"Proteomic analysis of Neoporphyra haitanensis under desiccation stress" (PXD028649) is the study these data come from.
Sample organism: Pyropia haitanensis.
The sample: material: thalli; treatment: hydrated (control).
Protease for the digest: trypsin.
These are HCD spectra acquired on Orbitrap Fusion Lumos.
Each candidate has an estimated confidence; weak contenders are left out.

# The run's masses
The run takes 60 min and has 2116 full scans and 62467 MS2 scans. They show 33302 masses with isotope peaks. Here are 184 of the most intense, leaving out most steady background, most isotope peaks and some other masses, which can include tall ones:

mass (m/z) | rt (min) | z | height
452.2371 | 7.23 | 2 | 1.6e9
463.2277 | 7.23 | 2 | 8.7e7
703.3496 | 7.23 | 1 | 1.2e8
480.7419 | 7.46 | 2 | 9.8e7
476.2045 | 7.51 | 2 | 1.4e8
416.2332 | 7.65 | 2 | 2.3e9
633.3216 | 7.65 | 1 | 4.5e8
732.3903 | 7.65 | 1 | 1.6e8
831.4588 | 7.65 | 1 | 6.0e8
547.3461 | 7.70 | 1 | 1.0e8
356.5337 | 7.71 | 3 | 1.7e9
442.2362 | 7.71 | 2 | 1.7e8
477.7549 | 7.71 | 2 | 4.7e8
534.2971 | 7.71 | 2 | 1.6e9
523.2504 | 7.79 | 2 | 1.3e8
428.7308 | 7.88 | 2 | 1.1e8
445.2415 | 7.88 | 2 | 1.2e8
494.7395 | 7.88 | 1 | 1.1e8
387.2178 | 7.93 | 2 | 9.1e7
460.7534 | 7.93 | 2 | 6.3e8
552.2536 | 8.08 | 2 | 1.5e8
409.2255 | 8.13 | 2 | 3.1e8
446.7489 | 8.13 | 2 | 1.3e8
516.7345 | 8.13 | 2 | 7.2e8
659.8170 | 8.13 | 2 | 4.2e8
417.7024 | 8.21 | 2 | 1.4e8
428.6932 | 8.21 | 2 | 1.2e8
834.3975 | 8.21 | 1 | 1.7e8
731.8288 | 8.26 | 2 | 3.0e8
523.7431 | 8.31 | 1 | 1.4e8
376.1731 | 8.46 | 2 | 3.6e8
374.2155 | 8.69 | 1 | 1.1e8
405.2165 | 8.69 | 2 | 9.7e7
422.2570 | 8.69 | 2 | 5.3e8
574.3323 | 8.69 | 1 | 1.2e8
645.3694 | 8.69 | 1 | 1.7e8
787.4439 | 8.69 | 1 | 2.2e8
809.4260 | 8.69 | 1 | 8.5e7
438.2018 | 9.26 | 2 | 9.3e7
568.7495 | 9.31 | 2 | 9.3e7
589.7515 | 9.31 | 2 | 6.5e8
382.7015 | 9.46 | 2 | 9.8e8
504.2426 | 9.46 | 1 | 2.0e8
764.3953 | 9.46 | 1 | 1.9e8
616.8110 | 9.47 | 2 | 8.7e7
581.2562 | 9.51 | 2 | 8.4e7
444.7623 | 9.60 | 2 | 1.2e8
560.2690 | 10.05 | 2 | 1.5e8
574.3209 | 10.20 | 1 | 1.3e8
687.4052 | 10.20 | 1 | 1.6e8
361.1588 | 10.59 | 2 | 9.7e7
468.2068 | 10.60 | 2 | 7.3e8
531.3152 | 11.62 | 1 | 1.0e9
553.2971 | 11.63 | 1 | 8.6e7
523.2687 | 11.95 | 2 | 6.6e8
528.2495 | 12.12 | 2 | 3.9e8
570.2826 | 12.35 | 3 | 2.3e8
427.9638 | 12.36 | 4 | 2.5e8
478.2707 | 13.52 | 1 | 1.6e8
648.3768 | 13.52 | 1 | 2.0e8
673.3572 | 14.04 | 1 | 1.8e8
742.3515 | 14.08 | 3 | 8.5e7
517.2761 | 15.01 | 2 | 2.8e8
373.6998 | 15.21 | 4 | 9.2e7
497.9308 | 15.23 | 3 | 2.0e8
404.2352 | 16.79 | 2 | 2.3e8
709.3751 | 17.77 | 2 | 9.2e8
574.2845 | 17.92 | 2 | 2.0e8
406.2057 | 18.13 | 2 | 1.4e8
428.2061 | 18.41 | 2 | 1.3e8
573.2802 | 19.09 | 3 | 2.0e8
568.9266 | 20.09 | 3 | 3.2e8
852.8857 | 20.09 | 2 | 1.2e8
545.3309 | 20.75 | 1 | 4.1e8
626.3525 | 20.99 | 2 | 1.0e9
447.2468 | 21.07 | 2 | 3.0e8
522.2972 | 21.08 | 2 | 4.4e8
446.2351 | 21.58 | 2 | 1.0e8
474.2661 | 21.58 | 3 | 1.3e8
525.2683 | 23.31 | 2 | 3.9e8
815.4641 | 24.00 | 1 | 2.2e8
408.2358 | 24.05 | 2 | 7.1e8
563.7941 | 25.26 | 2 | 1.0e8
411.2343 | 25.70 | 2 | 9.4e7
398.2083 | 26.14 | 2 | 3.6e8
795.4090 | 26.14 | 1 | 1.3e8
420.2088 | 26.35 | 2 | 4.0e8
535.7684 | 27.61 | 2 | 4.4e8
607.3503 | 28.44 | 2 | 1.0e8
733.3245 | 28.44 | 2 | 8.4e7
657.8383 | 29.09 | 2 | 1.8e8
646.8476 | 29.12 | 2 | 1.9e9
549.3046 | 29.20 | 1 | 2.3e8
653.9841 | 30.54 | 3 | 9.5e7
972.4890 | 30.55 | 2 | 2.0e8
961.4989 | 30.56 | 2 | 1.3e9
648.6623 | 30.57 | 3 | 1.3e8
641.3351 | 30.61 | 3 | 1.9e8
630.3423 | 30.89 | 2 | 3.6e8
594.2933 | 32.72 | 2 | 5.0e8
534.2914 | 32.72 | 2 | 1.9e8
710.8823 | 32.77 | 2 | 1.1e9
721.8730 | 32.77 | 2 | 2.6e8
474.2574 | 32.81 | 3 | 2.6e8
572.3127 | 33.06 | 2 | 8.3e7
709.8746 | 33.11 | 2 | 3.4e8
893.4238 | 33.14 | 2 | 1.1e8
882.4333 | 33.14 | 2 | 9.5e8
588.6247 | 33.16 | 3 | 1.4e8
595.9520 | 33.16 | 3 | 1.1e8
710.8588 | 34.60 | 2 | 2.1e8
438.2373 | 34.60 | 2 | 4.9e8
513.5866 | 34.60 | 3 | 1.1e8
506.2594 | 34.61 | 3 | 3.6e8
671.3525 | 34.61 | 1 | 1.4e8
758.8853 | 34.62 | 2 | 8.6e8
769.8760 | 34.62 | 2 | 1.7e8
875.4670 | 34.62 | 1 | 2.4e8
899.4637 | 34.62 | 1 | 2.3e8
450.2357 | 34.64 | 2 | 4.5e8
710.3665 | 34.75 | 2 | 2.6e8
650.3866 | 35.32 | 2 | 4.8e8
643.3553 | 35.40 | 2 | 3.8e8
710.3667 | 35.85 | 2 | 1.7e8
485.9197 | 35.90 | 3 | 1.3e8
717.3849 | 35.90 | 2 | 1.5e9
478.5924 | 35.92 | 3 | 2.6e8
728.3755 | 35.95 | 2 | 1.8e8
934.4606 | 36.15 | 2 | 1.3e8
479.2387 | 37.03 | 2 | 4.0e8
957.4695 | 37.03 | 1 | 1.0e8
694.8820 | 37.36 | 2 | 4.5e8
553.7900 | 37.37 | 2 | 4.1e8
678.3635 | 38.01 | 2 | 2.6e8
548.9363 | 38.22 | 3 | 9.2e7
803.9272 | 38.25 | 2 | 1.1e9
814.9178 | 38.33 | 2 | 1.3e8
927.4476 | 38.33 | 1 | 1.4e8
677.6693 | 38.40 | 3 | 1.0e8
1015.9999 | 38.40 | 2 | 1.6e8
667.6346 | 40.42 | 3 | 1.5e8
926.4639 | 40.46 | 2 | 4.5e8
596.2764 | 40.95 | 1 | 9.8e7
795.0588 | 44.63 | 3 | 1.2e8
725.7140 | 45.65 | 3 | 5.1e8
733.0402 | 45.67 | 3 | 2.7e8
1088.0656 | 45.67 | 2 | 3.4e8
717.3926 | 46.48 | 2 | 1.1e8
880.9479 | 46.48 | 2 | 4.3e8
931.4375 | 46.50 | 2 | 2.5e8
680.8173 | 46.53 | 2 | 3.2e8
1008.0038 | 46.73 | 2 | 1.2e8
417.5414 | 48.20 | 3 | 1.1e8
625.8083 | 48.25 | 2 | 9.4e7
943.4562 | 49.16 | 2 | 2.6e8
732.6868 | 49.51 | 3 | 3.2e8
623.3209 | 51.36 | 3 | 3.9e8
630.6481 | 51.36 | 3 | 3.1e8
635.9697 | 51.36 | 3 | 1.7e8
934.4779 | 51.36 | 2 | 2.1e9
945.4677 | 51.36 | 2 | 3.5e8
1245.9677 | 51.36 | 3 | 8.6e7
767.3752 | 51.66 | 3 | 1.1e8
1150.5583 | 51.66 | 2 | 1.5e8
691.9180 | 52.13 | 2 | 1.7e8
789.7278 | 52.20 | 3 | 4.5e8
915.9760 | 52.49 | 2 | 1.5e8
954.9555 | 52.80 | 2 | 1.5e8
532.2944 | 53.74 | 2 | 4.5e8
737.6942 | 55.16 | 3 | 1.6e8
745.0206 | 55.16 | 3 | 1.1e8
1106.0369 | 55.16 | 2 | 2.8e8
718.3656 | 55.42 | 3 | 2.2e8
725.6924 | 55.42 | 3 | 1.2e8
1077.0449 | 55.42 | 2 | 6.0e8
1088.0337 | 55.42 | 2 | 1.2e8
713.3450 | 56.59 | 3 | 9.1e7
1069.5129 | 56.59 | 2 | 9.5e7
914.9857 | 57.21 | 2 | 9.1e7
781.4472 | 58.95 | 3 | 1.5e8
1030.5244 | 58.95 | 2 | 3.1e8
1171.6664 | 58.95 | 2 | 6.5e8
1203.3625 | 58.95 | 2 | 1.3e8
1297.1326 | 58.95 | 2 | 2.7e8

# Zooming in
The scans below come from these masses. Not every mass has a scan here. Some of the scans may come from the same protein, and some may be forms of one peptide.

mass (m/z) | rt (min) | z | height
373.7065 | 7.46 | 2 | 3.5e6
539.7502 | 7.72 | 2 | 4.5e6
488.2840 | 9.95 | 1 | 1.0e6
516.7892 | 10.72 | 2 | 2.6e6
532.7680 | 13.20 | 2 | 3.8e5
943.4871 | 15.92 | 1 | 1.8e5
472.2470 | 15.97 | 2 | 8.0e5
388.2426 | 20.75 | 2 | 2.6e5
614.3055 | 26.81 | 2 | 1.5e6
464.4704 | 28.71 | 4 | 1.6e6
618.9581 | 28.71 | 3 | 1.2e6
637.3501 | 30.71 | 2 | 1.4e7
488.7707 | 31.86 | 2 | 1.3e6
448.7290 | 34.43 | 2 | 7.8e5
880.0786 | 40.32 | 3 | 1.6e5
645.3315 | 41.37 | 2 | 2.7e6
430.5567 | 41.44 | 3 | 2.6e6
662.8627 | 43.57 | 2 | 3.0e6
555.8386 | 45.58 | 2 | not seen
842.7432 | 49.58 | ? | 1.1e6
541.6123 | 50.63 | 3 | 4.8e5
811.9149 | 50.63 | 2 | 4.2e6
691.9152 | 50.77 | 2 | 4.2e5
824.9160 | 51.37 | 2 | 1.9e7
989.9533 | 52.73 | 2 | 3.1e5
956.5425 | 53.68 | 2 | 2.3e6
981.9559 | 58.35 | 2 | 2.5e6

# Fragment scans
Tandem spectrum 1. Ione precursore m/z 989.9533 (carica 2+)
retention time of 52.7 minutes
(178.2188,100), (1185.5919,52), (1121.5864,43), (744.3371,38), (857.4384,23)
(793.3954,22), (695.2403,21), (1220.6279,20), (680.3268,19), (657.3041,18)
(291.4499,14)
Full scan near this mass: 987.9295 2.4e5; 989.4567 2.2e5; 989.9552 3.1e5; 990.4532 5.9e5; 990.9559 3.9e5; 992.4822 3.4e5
Ranked matches:
1. STDDFEVSQILSTDM(+15.99)FK (confidence 90%)
From: Large ribosomal subunit protein uL3c (rpl3, M9PRT1, Pyropia haitanensis)
Explained peaks:
y5 657.3041
y6-CH4SO 680.3268
b6 695.2403
y6 744.3371
y10-CH4SO 1121.5864
y10 1185.5919

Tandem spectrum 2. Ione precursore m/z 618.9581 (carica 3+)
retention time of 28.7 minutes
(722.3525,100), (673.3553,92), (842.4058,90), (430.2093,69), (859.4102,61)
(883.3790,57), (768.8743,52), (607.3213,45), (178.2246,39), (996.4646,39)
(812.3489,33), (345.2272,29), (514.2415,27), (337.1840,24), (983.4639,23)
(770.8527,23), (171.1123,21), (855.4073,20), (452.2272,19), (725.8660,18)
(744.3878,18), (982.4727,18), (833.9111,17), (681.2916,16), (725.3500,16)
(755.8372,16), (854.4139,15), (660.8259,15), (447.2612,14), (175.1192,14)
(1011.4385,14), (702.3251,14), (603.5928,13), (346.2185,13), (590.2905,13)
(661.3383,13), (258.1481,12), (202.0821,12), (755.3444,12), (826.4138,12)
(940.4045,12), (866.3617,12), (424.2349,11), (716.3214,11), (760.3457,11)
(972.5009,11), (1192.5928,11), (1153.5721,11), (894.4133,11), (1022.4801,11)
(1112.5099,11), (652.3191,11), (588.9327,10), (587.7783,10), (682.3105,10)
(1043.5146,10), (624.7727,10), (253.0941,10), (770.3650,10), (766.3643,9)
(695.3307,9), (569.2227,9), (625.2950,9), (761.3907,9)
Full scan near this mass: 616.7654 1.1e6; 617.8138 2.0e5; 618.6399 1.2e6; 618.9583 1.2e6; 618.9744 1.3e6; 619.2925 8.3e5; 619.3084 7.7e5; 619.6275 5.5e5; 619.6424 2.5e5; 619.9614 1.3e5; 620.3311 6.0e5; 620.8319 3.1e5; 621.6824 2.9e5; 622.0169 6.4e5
Ranked matches:
1. SGGLHNDMAIHDFDVAR (confidence 99%)
From: Uncharacterized protein (I4F81_006538, A0ACC3C123, Pyropia yezoensis)
Explained peaks:
GL internal 171.1123
y1 175.1192
b3 202.0821
HD internal 253.0941
y3 345.2272
a5 424.2349
y7 2+ 430.2093
b5 452.2272
y10 2+ 587.7783
y5-NH3 590.2905
y5 607.3213
b12 2+ 624.7727
b7 681.2916
y12 2+ 702.3251
y6 722.3525
b14 2+ 755.8372
y13 2+ 770.8527
b8 812.3489
y7 859.4102
b9-NH3 866.3617
b9 883.3790
y8 972.5009
b10 996.4646
y9 1043.5146

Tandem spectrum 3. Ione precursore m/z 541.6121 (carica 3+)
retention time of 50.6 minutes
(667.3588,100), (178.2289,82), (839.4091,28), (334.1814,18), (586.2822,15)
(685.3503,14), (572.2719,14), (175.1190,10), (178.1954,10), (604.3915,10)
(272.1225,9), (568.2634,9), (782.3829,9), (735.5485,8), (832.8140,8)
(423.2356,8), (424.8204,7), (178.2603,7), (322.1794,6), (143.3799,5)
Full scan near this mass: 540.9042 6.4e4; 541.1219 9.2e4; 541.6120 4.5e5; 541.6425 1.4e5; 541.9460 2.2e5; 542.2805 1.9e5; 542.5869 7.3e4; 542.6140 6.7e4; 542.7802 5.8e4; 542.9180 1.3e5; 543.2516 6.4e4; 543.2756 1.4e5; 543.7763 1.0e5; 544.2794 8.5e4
Ranked matches:
1. QAITDGVVGDPFTFR (confidence 99%)
From: Uncharacterized protein (I4F81_006538, A0ACC3C123, Pyropia yezoensis)
Explained peaks:
y1 175.1190
DGV internal 272.1225
y5 2+ 334.1814
y3 423.2356
b6 586.2822
y5 667.3588
b7 685.3503
y6 782.3829
y7 839.4091

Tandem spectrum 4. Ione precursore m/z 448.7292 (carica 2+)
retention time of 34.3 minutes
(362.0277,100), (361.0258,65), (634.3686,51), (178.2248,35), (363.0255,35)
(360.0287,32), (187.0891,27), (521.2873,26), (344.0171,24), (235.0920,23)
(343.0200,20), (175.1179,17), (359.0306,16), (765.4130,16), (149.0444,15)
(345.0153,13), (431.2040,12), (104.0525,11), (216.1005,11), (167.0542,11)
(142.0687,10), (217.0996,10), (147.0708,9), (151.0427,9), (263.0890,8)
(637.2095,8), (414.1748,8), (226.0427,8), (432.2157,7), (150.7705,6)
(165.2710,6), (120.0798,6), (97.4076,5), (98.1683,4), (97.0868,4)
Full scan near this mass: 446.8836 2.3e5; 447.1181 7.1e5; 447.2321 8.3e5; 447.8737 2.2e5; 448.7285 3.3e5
Ranked matches:
1. MMLAFQR (confidence 80%)
From: Uncharacterized protein (I4F81_006538, A0ACC3C123, Pyropia yezoensis), if the peptide is right
Explained peaks:
M immonium 104.0525
F immonium 120.0798
y1 175.1179
a2 235.0920
b2 263.0890
y4 521.2873
y5 634.3686
y6 765.4130

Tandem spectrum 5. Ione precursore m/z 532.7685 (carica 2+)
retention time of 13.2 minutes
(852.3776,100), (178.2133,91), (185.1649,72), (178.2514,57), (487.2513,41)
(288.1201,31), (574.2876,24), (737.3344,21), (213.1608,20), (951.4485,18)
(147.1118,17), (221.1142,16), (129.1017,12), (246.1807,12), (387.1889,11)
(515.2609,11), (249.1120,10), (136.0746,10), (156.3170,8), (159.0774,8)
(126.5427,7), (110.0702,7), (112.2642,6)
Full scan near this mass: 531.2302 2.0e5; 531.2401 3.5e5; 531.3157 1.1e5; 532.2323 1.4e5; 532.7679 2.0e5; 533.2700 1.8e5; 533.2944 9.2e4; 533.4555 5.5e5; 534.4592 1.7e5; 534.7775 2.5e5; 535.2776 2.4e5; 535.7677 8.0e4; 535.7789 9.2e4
Ranked matches:
1. LVDYSPNEK (confidence 99%)
From: Uncharacterized protein (I4F81_003350, A0ACC3BS89, Pyropia yezoensis)
Explained peaks:
y1-H2O 129.1017
Y immonium 136.0746
y1 147.1118
a2 185.1649
b2 213.1608
y4 487.2513
y5 574.2876
y7 852.3776
y8 951.4485

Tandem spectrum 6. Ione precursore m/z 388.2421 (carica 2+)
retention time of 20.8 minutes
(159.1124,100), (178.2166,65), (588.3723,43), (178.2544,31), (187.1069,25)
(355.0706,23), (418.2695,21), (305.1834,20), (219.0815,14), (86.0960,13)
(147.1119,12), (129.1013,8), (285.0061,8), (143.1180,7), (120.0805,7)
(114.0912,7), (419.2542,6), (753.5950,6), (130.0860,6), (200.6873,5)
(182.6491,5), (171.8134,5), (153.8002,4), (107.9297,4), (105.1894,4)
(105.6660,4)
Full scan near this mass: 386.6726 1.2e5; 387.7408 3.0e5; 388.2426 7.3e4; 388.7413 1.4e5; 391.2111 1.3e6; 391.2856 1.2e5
Ranked matches:
1. SVGILGTK as its M+1 isotope (confidence 98%)
From: Large ribosomal subunit protein uL3c (rpl3, M9PRT1, Pyropia haitanensis)
Explained peaks:
L/I immonium 86.0960
y1-H2O 129.1013
y1-NH3 130.0860
y1 147.1119
a2 159.1124
b2 187.1069
y3 305.1834
y4 418.2695
y6 588.3723

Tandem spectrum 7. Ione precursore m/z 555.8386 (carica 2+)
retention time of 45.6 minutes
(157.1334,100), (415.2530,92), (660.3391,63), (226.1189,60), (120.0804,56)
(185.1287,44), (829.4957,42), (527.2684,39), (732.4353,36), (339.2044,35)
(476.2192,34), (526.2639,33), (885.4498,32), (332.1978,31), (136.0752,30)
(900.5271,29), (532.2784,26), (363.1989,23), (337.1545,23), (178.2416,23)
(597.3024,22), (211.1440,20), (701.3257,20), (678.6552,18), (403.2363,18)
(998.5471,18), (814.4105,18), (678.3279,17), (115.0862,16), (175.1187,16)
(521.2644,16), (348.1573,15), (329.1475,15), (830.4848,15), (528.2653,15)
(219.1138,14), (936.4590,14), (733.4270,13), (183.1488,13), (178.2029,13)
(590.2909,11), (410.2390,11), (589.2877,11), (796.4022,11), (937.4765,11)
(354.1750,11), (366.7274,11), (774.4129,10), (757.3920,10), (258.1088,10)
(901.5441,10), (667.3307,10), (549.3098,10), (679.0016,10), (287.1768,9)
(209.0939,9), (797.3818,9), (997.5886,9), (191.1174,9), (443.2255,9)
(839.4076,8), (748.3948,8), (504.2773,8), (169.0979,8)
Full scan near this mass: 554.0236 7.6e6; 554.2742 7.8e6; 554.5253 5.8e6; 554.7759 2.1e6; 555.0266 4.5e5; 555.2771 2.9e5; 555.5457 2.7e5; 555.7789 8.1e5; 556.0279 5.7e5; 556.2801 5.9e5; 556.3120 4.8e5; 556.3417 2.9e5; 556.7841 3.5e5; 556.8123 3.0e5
Ranked matches:
1. LPAPPLLAYR (confidence 95%)
From: Uncharacterized protein (I4F81_008000, A0ACC3C5T9, Pyropia yezoensis)
Explained peaks:
Y immonium 136.0752
y1 175.1187
a2 183.1488
b2 211.1440
y6 2+ 366.7274
y7 2+ 415.2530
y6 732.4353
y7 829.4957
y8 900.5271
y9 997.5886

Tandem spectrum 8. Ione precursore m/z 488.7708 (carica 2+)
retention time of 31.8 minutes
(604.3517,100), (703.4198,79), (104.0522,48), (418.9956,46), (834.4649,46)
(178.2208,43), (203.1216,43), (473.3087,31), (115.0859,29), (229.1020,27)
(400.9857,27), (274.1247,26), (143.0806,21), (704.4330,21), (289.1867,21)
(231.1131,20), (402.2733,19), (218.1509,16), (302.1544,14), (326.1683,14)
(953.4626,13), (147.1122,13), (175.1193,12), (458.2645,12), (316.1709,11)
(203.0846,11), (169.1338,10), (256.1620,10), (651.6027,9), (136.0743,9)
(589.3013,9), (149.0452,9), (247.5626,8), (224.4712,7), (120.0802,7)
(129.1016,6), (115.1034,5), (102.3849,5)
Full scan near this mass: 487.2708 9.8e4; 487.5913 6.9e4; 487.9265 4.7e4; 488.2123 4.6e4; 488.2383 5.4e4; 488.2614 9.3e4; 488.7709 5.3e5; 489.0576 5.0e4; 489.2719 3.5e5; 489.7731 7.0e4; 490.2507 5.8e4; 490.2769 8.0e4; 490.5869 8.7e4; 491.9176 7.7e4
Ranked matches:
1. AAMVMALAAK (confidence 99%)
From: Uncharacterized protein (I4F81_006538, A0ACC3C123, Pyropia yezoensis)
Explained peaks:
M immonium 104.0522
a2 115.0859
y1-H2O 129.1016
b2 143.0806
y1 147.1122
AM internal 203.0846
y2 218.1509
b3 274.1247
y3 289.1867
AMV internal 302.1544
MAL internal 316.1709
y4 402.2733
y5 473.3087
y6 604.3517
y7 703.4198
y8 834.4649

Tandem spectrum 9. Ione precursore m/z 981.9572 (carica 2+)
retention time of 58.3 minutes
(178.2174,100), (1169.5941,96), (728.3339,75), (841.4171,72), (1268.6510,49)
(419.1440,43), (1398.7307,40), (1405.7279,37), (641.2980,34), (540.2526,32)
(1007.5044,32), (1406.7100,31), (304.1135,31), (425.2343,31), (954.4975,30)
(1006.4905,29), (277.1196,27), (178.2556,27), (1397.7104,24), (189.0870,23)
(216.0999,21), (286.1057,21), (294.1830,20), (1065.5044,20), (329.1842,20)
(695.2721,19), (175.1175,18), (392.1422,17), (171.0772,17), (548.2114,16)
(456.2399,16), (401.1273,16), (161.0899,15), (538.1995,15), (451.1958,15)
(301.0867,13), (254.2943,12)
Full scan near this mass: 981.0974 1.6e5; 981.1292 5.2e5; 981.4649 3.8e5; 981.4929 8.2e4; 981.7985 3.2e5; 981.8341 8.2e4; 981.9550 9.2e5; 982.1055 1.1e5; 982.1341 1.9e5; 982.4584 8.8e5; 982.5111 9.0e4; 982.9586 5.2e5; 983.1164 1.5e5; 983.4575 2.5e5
Relative to scan 1, this peptide measures about 15.99 Da lighter. Moved by the same mass: scan 1's y5 to 641.2980, y6 to 728.3339, y10 to 1169.5941.
Ranked matches:
1. STDDFEVSQILSTDMFK (confidence 99%)
From: Large ribosomal subunit protein uL3c (rpl3, M9PRT1, Pyropia haitanensis)
Explained peaks:
a2 161.0899
b2-H2O 171.0772
b2 189.0870
SQ internal 216.0999
FE internal 277.1196
b3-H2O 286.1057
y2 294.1830
b3 304.1135
SQI internal 329.1842
b4-H2O 401.1273
b4 419.1440
y4 540.2526
b5-H2O 548.2114
y5 641.2980
y6 728.3339
y7 841.4171
y8 954.4975
y10 1169.5941
y11 1268.6510
y12 1397.7104

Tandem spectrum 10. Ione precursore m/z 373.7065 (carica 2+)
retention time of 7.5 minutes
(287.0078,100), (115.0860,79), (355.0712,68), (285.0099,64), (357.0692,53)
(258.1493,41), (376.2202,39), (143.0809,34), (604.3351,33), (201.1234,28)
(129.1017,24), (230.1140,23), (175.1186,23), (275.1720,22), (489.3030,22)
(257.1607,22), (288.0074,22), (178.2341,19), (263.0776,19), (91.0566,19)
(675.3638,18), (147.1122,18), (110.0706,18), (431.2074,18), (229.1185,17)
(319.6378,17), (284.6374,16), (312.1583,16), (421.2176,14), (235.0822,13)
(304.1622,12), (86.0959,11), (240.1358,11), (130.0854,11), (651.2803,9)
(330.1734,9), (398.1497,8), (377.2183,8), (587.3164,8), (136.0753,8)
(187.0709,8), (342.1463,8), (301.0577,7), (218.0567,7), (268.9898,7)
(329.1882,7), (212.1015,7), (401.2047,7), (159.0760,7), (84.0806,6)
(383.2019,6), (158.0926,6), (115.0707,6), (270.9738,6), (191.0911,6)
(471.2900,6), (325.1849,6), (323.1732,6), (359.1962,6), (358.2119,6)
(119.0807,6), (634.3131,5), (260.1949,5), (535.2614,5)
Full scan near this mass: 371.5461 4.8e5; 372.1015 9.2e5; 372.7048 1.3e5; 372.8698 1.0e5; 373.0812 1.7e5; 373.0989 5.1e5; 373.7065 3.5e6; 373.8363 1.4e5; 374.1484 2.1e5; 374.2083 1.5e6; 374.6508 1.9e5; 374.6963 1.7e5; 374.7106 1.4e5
Ranked matches:
1. AADLTQK (confidence 95%)
From: Uncharacterized protein (I4F81_000287, A0ACC3BIB7, Pyropia yezoensis)
Explained peaks:
K-NH3 immonium 84.0806
L/I immonium 86.0959
a2 115.0860
y1-H2O 129.1017
y1-NH3 130.0854
b2 143.0809
y1 147.1122
a3 230.1140
y2-H2O 257.1607
y2-NH3 258.1493
y2 275.1720
y6-H2O 2+ 329.1882
y3-H2O 358.2119
y3-NH3 359.1962
y3 376.2202
ADLT internal 401.2047
y4-H2O 471.2900
y4 489.3030
y5 604.3351
y6 675.3638

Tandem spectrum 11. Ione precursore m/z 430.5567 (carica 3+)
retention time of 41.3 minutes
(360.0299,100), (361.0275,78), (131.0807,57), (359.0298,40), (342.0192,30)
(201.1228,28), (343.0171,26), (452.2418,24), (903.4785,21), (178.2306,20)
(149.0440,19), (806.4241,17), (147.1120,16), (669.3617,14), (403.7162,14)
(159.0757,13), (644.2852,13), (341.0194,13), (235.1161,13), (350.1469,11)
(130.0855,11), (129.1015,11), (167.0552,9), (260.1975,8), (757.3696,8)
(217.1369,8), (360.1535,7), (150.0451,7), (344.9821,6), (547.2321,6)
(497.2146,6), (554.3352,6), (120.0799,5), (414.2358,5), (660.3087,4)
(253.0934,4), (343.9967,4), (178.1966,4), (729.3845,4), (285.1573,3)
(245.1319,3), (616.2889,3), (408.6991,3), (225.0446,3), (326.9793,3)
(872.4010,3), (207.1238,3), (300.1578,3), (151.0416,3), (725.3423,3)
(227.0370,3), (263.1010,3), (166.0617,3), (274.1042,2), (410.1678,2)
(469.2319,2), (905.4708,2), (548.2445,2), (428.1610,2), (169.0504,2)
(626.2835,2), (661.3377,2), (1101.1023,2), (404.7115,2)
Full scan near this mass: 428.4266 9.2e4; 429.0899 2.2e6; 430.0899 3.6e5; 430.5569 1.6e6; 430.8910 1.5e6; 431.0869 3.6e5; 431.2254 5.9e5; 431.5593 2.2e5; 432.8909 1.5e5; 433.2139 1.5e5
Ranked matches:
1. SADLPHDFFLK (confidence 99%)
From: Uncharacterized protein (I4F81_006538, A0ACC3C123, Pyropia yezoensis)
Explained peaks:
F immonium 120.0799
y1-H2O 129.1015
y1-NH3 130.0855
a2 131.0807
y1 147.1120
b2 159.0757
y2 260.1975
b3 274.1042
ADL internal 300.1578
PHD internal 350.1469
y6 2+ 403.7162
y7 2+ 452.2418
PHDF internal 497.2146
HDFF internal 547.2321
y4 554.3352
PHDFF internal 644.2852
y5 669.3617
PHDFFL internal 757.3696
y6 806.4241
y7 903.4785

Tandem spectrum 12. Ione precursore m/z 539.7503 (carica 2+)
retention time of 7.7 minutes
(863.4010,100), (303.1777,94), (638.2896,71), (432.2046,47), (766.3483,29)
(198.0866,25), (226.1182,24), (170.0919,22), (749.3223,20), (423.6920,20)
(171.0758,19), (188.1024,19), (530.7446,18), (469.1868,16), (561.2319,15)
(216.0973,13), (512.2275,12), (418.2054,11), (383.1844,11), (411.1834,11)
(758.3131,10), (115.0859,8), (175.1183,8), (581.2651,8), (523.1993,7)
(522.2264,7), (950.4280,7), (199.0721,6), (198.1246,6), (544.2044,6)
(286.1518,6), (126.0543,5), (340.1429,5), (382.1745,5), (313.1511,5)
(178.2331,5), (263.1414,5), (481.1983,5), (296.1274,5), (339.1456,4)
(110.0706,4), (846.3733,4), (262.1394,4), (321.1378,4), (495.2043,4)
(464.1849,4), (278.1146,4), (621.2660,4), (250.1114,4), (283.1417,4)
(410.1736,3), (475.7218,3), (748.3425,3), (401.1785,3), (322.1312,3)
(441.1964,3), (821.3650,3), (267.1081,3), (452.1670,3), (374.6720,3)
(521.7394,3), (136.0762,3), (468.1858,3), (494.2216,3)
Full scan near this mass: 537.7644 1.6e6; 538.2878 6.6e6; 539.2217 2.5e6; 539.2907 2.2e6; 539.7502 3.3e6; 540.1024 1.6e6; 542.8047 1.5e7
Ranked matches:
1. QSPQGYDQR (confidence 99%)
From: Uncharacterized protein (I4F81_006538, A0ACC3C123, Pyropia yezoensis)
Explained peaks:
Y immonium 136.0762
y1 175.1183
a2 188.1024
b2-H2O 198.0866
PQ-CO internal 198.1246
b2-NH3 199.0721
b2 216.0973
PQ internal 226.1182
PQG internal 283.1417
y2-NH3 286.1518
b3-NH3 296.1274
y2 303.1777
b3 313.1511
y6-H2O 2+ 374.6720
y3-NH3 401.1785
y3 418.2054
y7-NH3 2+ 423.6920
y7 2+ 432.2046
y8 2+ 475.7218
prec-H2O 2+ 530.7446
PQGYD internal 561.2319
y4 581.2651
y5-NH3 621.2660
y5 638.2896
y6-H2O 748.3425
y6-NH3 749.3223
b7-H2O 758.3131
y6 766.3483
y7-NH3 846.3733
y7 863.4010
y8 950.4280

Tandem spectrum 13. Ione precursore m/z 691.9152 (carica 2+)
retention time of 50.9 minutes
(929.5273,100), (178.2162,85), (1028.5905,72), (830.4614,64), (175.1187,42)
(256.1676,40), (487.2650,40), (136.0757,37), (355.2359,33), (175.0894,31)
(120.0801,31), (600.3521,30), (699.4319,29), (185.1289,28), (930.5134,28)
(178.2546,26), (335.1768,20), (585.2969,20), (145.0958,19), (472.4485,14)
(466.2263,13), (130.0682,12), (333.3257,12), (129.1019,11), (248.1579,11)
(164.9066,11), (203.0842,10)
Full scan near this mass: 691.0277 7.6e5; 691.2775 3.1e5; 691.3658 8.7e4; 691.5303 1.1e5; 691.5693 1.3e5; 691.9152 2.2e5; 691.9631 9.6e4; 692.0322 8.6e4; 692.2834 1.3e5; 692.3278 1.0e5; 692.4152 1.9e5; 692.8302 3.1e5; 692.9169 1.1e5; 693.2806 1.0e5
Ranked matches:
1. LAAVVVMVLPNTR (confidence 99%)
From: Uncharacterized protein (I4F81_000287, A0ACC3BIB7, Pyropia yezoensis)
Explained peaks:
y1 175.1187
b2 185.1289
b3 256.1676
b4 355.2359
y4 487.2650
y5 600.3521
y7 830.4614
y8 929.5273
y9 1028.5905

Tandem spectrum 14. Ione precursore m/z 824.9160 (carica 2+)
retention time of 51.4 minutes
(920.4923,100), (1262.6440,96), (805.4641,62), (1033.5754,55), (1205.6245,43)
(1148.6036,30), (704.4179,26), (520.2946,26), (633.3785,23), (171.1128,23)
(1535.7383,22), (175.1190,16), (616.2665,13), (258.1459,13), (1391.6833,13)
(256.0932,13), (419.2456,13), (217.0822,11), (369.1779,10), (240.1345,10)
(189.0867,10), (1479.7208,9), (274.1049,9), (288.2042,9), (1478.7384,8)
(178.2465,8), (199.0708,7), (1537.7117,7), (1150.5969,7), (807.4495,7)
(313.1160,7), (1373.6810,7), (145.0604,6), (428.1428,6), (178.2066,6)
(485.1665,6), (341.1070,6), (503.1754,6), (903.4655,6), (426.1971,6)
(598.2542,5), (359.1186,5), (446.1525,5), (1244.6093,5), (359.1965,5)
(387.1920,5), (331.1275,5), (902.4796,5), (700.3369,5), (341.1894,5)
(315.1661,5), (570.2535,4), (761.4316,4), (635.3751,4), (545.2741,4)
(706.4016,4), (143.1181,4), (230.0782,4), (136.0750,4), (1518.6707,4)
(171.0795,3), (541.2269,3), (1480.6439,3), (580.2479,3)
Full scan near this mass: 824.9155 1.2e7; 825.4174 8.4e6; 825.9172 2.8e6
Ranked matches:
1. IGSEGGDIDTALTMLR (confidence 99%)
From: Uncharacterized protein (I4F81_006538, A0ACC3C123, Pyropia yezoensis)
Explained peaks:
a2 143.1181
GS internal 145.0604
b2 171.1128
y1 175.1190
SE-CO internal 189.0867
SE-H2O internal 199.0708
SE internal 217.0822
GGD internal 230.0782
b3-H2O 240.1345
GSE-H2O internal 256.0932
b3 258.1459
GSE internal 274.1049
y2 288.2042
GSEG internal 331.1275
EGGD internal 359.1186
a4 359.1965
b4-H2O 369.1779
b4 387.1920
y3 419.2456
b5-H2O 426.1971
y4 520.2946
b7-H2O 598.2542
b7 616.2665
y5 633.3785
y6 704.4179
y7 805.4641
y8-H2O 902.4796
y8-NH3 903.4655
y8 920.4923
y9 1033.5754
y10 1148.6036
y11 1205.6245
y12 1262.6440
y13-H2O 1373.6810
y13 1391.6833
y14 1478.7384
y15 1535.7383

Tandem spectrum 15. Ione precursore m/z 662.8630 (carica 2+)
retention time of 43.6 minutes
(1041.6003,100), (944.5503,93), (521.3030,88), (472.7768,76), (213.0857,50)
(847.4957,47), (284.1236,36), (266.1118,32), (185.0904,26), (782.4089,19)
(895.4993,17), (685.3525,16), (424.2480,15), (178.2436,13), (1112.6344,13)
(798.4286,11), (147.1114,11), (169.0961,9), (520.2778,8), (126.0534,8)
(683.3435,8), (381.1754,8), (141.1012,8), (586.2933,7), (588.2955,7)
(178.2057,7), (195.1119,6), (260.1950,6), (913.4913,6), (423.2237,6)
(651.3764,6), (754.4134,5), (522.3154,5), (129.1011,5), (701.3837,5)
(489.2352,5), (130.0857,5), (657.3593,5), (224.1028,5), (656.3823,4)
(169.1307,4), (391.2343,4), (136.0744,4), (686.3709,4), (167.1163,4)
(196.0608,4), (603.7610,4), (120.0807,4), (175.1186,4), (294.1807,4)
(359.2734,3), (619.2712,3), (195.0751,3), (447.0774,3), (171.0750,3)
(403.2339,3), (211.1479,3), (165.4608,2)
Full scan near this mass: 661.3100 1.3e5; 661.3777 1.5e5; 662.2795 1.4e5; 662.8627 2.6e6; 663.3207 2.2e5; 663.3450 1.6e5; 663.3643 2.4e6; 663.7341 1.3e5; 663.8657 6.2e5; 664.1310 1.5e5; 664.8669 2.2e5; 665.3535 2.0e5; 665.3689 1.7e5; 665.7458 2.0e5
Ranked matches:
1. DPAPPPVEYVLK (confidence 99%)
From: Uncharacterized protein (I4F81_006538, A0ACC3C123, Pyropia yezoensis)
Explained peaks:
y1-H2O 129.1011
y1-NH3 130.0857
Y immonium 136.0744
PA-CO internal 141.1012
y1 147.1114
PP-CO internal 167.1163
PA internal 169.0961
a2 185.0904
b2-H2O 195.0751
PP internal 195.1119
b2 213.0857
y2 260.1950
b3-H2O 266.1118
b3 284.1236
PPV internal 294.1807
b4 381.1754
PPPV internal 391.2343
PPVE internal 423.2237
y7 2+ 424.2480
y8 2+ 472.7768
PVEY internal 489.2352
PPPVE internal 520.2778
y9 2+ 521.3030
y5 651.3764
PPPVEY internal 683.3435
PPVEYV internal 685.3525
PVEYVL internal 701.3837
y7 847.4957
y8 944.5503
y9 1041.6003
y10 1112.6344

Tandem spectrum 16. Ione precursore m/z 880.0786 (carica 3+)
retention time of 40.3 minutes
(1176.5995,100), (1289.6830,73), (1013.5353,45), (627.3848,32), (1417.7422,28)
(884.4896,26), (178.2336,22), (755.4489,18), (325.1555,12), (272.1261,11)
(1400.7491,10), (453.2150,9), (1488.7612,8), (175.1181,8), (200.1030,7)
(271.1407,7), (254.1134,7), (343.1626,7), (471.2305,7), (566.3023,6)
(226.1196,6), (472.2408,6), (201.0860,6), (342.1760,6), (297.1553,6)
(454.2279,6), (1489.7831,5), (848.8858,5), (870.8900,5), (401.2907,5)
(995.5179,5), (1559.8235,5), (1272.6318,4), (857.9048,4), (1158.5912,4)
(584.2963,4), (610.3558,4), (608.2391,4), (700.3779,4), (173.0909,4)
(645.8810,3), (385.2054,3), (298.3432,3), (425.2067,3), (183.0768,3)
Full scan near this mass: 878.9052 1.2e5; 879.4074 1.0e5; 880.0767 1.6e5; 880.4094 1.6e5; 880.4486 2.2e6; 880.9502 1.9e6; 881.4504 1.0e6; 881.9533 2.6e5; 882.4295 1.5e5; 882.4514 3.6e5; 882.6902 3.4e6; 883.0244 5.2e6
Ranked matches: unassigned

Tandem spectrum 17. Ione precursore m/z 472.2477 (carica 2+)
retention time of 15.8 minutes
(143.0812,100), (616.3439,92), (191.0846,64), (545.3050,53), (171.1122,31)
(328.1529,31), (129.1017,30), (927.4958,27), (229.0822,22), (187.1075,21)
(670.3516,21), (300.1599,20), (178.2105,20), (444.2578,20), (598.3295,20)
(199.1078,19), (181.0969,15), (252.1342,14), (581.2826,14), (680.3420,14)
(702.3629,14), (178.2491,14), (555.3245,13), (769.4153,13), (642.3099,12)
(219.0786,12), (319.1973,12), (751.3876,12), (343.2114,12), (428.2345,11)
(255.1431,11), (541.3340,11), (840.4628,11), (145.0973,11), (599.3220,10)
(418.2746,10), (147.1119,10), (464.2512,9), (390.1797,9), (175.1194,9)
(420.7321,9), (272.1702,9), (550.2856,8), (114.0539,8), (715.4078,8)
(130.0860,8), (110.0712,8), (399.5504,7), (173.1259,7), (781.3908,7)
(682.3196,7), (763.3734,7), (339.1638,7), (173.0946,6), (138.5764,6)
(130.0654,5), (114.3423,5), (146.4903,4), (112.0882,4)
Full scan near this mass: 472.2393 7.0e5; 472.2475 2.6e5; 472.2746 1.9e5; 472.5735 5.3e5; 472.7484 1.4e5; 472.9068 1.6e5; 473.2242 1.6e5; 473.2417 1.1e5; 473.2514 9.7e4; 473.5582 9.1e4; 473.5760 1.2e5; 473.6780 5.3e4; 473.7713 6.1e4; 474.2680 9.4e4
Ranked matches:
1. (+42.01)-ADVATTAPR (confidence 99%)
From: Uncharacterized protein (I4F81_005061, A0ACC3BXB0, Pyropia yezoensis)
Explained peaks:
R-NH3 immonium 112.0882
b1 114.0539
y1 175.1194
b2 229.0822
y2-NH3 255.1431
y2 272.1702
a3 300.1599
b3 328.1529
y3 343.2114
y4 444.2578
y5 545.3050
y6-H2O 598.3295
y6-NH3 599.3220
y6 616.3439
y7 715.4078

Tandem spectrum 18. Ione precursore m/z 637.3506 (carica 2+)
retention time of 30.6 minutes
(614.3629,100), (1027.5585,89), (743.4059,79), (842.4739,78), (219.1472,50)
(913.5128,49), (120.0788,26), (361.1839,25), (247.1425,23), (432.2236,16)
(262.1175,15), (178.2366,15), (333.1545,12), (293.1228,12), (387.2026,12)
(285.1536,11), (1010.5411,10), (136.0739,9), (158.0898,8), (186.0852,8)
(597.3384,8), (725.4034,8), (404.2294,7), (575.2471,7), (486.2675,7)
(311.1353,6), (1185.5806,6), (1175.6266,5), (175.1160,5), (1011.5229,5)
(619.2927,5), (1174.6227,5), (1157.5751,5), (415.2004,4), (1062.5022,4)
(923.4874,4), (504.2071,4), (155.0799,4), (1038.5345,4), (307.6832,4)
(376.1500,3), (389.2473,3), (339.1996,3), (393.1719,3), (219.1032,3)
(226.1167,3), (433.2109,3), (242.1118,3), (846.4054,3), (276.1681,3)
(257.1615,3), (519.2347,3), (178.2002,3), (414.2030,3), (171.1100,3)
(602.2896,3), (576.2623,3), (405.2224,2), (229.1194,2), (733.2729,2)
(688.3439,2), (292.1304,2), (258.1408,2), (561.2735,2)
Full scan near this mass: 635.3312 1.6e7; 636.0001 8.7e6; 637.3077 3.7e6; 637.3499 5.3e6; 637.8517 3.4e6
Ranked matches:
1. VFNAVEPQLTR (confidence 99%)
From: Uncharacterized protein (I4F81_000287, A0ACC3BIB7, Pyropia yezoensis)
Explained peaks:
F immonium 120.0788
y1-NH3 158.0898
y1 175.1160
a2 219.1472
PQ internal 226.1167
VE internal 229.1194
b2 247.1425
FN internal 262.1175
y2 276.1681
NAV internal 285.1536
y5 2+ 307.6832
FNA internal 333.1545
b3 361.1839
y3 389.2473
a4 404.2294
b4-NH3 415.2004
b4 432.2236
y5-NH3 597.3384
y5 614.3629
y6-H2O 725.4034
y6 743.4059
y7 842.4739
y8 913.5128
y9-NH3 1010.5411
y9 1027.5585
y10-NH3 1157.5751
y10 1174.6227
y10 13C 1175.6266

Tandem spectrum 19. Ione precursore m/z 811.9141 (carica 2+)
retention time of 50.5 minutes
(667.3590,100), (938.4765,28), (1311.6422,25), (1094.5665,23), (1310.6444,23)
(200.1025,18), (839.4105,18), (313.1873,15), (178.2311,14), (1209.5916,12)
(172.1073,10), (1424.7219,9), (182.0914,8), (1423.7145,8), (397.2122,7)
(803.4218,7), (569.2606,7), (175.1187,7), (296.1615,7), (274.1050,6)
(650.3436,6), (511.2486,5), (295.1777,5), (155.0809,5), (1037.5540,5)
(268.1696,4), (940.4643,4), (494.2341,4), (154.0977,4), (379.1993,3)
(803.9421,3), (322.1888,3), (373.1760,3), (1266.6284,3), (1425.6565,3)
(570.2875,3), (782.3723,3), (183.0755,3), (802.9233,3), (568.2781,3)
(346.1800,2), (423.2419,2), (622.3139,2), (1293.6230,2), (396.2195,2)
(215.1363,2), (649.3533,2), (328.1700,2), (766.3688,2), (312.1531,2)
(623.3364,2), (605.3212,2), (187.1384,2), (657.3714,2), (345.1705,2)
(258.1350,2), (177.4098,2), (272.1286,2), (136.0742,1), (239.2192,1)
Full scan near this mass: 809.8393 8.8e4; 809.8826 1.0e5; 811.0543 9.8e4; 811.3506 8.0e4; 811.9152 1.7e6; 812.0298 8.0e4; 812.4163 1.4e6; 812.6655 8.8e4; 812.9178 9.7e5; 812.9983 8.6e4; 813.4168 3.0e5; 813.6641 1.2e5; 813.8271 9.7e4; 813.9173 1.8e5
Same neutral mass as scan 3, at another charge and at about the same time. Shared peaks include that scan's y1, y3, y5, y6 and y7.
Ranked matches:
1. QAITDGVVGDPFTFR (confidence 99%)
From: Uncharacterized protein (I4F81_006538, A0ACC3C123, Pyropia yezoensis)
Explained peaks:
a2 172.1073
y1 175.1187
b2-H2O 182.0914
b2-NH3 183.0755
b2 200.1025
TDG internal 274.1050
b3-H2O 295.1777
b3-NH3 296.1615
b3 313.1873
y2 322.1888
PFT internal 346.1800
TDGV internal 373.1760
b4-H2O 396.2195
b4-NH3 397.2122
y3 423.2419
b5-H2O 511.2486
b6-H2O 568.2781
b6-NH3 569.2606
y5-H2O 649.3533
y5 667.3590
y6 782.3723
y7 839.4105
y8 938.4765
y9 1037.5540
y10 1094.5665
y11 1209.5916
y12-NH3 1293.6230
y12 1310.6444
y12 13C 1311.6422
y13 1423.7145
y13 13C 1424.7219

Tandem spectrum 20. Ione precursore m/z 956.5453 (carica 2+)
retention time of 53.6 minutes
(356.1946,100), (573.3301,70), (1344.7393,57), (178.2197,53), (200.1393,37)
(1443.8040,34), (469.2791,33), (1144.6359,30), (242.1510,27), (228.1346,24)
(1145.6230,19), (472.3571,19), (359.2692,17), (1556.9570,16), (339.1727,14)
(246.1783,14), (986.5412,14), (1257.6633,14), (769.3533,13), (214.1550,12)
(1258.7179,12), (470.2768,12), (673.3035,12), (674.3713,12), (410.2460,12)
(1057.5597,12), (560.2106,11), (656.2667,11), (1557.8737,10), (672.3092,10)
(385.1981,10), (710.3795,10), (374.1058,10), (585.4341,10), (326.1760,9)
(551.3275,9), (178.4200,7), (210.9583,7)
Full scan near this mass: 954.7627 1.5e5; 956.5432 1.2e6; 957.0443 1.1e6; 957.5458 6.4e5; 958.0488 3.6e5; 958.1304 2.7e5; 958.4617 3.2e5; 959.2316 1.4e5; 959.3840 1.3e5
Ranked matches:
1. NLQIVSINSENDLLIVK (confidence 99%)
From: a variant or close relative of Large ribosomal subunit protein uL3c (rpl3, M9PRT1, Pyropia haitanensis)
Explained peaks:
a2 200.1393
LQ-CO internal 214.1550
b2 228.1346
LQ internal 242.1510
y2 246.1783
b3-NH3 339.1727
b3 356.1946
y3 359.2692
b4 469.2791
y4 472.3571
b5-NH3 551.3275
y5 585.4341
y10 1144.6359
y12 1344.7393
y13 1443.8040

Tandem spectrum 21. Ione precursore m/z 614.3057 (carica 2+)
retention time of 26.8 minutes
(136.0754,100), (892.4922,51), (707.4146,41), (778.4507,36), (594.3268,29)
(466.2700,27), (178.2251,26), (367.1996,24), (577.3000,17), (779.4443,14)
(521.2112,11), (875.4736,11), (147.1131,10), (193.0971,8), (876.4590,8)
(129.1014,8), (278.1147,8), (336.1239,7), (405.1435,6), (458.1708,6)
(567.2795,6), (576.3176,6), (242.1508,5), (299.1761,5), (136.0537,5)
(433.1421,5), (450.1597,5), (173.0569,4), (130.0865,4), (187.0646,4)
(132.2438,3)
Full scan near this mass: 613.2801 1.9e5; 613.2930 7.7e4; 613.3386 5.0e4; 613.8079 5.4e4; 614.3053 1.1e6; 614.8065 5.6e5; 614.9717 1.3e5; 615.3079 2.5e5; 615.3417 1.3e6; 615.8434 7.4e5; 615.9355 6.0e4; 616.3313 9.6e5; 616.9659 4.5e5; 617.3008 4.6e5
Ranked matches:
1. DGYNAIQVGYK (confidence 99%)
From: Large ribosomal subunit protein uL3c (rpl3, M9PRT1, Pyropia haitanensis)
Explained peaks:
y1-H2O 129.1014
y1-NH3 130.0865
Y immonium 136.0754
y1 147.1131
b2 173.0569
IQ internal 242.1508
YN internal 278.1147
b3 336.1239
y3 367.1996
b4-NH3 433.1421
b4 450.1597
y4 466.2700
y5-NH3 577.3000
y5 594.3268
y6 707.4146
y7 778.4507
y8-NH3 875.4736
y8 892.4922

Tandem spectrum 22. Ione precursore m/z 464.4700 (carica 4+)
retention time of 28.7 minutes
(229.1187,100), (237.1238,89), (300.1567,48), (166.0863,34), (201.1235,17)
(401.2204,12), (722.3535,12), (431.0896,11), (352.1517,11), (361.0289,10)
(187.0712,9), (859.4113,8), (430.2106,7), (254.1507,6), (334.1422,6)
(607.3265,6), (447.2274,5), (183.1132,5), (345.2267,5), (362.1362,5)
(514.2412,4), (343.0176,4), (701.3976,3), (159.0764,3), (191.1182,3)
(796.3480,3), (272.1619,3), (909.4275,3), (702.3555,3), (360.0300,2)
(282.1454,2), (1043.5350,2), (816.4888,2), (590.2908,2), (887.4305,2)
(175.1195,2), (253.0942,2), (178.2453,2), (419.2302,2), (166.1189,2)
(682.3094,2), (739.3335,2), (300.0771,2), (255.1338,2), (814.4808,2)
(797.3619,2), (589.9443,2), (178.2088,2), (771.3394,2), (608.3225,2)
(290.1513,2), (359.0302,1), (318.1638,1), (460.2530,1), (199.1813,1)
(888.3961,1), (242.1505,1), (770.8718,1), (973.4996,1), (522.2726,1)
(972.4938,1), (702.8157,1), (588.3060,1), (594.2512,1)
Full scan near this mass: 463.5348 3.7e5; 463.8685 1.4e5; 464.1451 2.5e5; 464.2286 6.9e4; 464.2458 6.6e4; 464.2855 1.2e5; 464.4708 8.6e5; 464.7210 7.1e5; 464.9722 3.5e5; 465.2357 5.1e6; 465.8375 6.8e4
Same neutral mass as scan 2, at another charge and at about the same time. Shared peaks include scan 2's y1, y3, y5, y6, y7, y7 2+, y8 and y9.
Ranked matches:
1. SGGLHNDMAIHDFDVAR (confidence 90%)
From: Uncharacterized protein (I4F81_006538, A0ACC3C123, Pyropia yezoensis)
Explained peaks:
y1 175.1195
y3 345.2267
y7 2+ 430.2106
y4 460.2530
y13 3+ 514.2412
y9 2+ 522.2726
y16 3+ 589.9443
y5-NH3 590.2908
y5 607.3265
y6 722.3535
b15-H2O 2+ 796.3480
y7 859.4113
y8 972.4938
y8 13C 973.4996
y9 1043.5350

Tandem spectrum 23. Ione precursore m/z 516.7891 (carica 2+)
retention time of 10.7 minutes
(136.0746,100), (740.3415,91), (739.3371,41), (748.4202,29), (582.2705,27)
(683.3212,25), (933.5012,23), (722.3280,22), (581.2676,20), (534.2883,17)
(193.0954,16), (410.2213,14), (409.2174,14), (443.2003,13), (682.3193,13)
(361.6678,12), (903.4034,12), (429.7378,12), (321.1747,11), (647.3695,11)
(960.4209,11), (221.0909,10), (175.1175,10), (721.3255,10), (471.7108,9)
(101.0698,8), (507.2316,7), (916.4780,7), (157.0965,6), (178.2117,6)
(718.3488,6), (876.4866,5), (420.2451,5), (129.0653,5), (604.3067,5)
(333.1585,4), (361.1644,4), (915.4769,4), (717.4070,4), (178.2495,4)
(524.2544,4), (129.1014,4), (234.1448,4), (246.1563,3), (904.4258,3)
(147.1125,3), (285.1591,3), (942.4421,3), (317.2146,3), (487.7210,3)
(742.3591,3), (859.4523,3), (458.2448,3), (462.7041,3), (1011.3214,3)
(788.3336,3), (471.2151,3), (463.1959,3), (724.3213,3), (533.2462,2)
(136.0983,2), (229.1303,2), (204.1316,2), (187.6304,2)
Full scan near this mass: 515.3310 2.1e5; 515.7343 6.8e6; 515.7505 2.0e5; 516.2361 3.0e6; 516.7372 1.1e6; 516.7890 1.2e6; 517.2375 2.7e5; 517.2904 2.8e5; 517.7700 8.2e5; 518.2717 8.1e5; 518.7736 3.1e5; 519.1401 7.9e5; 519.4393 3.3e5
Ranked matches:
1. VGQTINVSSK (confidence 99%)
From: Large ribosomal subunit protein uL3c (rpl3, M9PRT1, Pyropia haitanensis)
Explained peaks:
Q immonium 101.0698
a2 129.1014
y1 147.1125
b2 157.0965
y2 234.1448
b3 285.1591
y3 321.1747
y4 420.2451
y8-H2O 2+ 429.7378
y9-H2O 2+ 458.2448
y5 534.2883
y6 647.3695
y7 748.4202
y8-NH3 859.4523
y8 876.4866
y9-H2O 915.4769
y9-NH3 916.4780
y9 933.5012

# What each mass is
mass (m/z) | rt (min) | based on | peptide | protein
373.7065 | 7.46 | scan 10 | AADLTQK | Uncharacterized protein (A0ACC3BIB7)
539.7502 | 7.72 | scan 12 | QSPQGYDQR | Uncharacterized protein (A0ACC3C123)
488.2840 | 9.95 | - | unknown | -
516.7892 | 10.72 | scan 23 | VGQTINVSSK | rpl3
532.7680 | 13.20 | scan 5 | LVDYSPNEK | Uncharacterized protein (A0ACC3BS89)
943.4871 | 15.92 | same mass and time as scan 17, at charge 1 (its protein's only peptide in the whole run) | (+42.01)-ADVATTAPR | Uncharacterized protein (A0ACC3BXB0) (rests on one peptide)
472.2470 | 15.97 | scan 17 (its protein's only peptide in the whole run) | (+42.01)-ADVATTAPR | Uncharacterized protein (A0ACC3BXB0) (rests on one peptide)
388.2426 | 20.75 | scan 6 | SVGILGTK as its M+1 isotope | rpl3
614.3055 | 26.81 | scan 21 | DGYNAIQVGYK | rpl3
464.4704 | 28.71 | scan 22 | SGGLHNDMAIHDFDVAR | Uncharacterized protein (A0ACC3C123)
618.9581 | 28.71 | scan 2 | SGGLHNDMAIHDFDVAR | Uncharacterized protein (A0ACC3C123)
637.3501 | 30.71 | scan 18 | VFNAVEPQLTR | Uncharacterized protein (A0ACC3BIB7)
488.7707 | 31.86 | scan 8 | AAMVMALAAK | Uncharacterized protein (A0ACC3C123)
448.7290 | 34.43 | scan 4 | MMLAFQR (uncertain) | Uncharacterized protein (A0ACC3C123), if the peptide is right
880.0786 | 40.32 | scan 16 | unknown | -
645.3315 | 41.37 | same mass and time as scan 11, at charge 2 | SADLPHDFFLK | Uncharacterized protein (A0ACC3C123)
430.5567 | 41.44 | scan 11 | SADLPHDFFLK | Uncharacterized protein (A0ACC3C123)
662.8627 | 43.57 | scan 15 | DPAPPPVEYVLK | Uncharacterized protein (A0ACC3C123)
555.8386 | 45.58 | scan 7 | LPAPPLLAYR | Uncharacterized protein (A0ACC3C5T9)
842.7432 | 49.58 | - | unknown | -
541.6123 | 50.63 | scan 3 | QAITDGVVGDPFTFR | Uncharacterized protein (A0ACC3C123)
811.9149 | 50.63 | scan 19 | QAITDGVVGDPFTFR | Uncharacterized protein (A0ACC3C123)
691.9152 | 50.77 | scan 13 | LAAVVVMVLPNTR | Uncharacterized protein (A0ACC3BIB7)
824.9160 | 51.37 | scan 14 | IGSEGGDIDTALTMLR | Uncharacterized protein (A0ACC3C123)
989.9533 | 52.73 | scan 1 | STDDFEVSQILSTDM(+15.99)FK | rpl3
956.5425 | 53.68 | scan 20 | NLQIVSINSENDLLIVK | a variant or close relative of rpl3
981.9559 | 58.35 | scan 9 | STDDFEVSQILSTDMFK | rpl3

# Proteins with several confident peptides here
- Scans 1, 6, 9, 20, 21 and 23: 5 peptides of Large ribosomal subunit protein uL3c (rpl3, M9PRT1, Pyropia haitanensis) or of its close relatives.
- Scans 2, 3, 8, 11, 12, 14, 15, 19 and 22: 7 peptides of Uncharacterized protein (I4F81_006538, A0ACC3C123, Pyropia yezoensis). These scans cover residues 160-174, 179-207, 229-244, 258-266, 296-306 and 338-347 of its 363 residues. Scan 4 may belong here too.
- Scans 10, 13 and 18: 3 peptides of Uncharacterized protein (I4F81_000287, A0ACC3BIB7, Pyropia yezoensis). These scans cover residues 75-87, 92-102 and 114-120 of its 160 residues.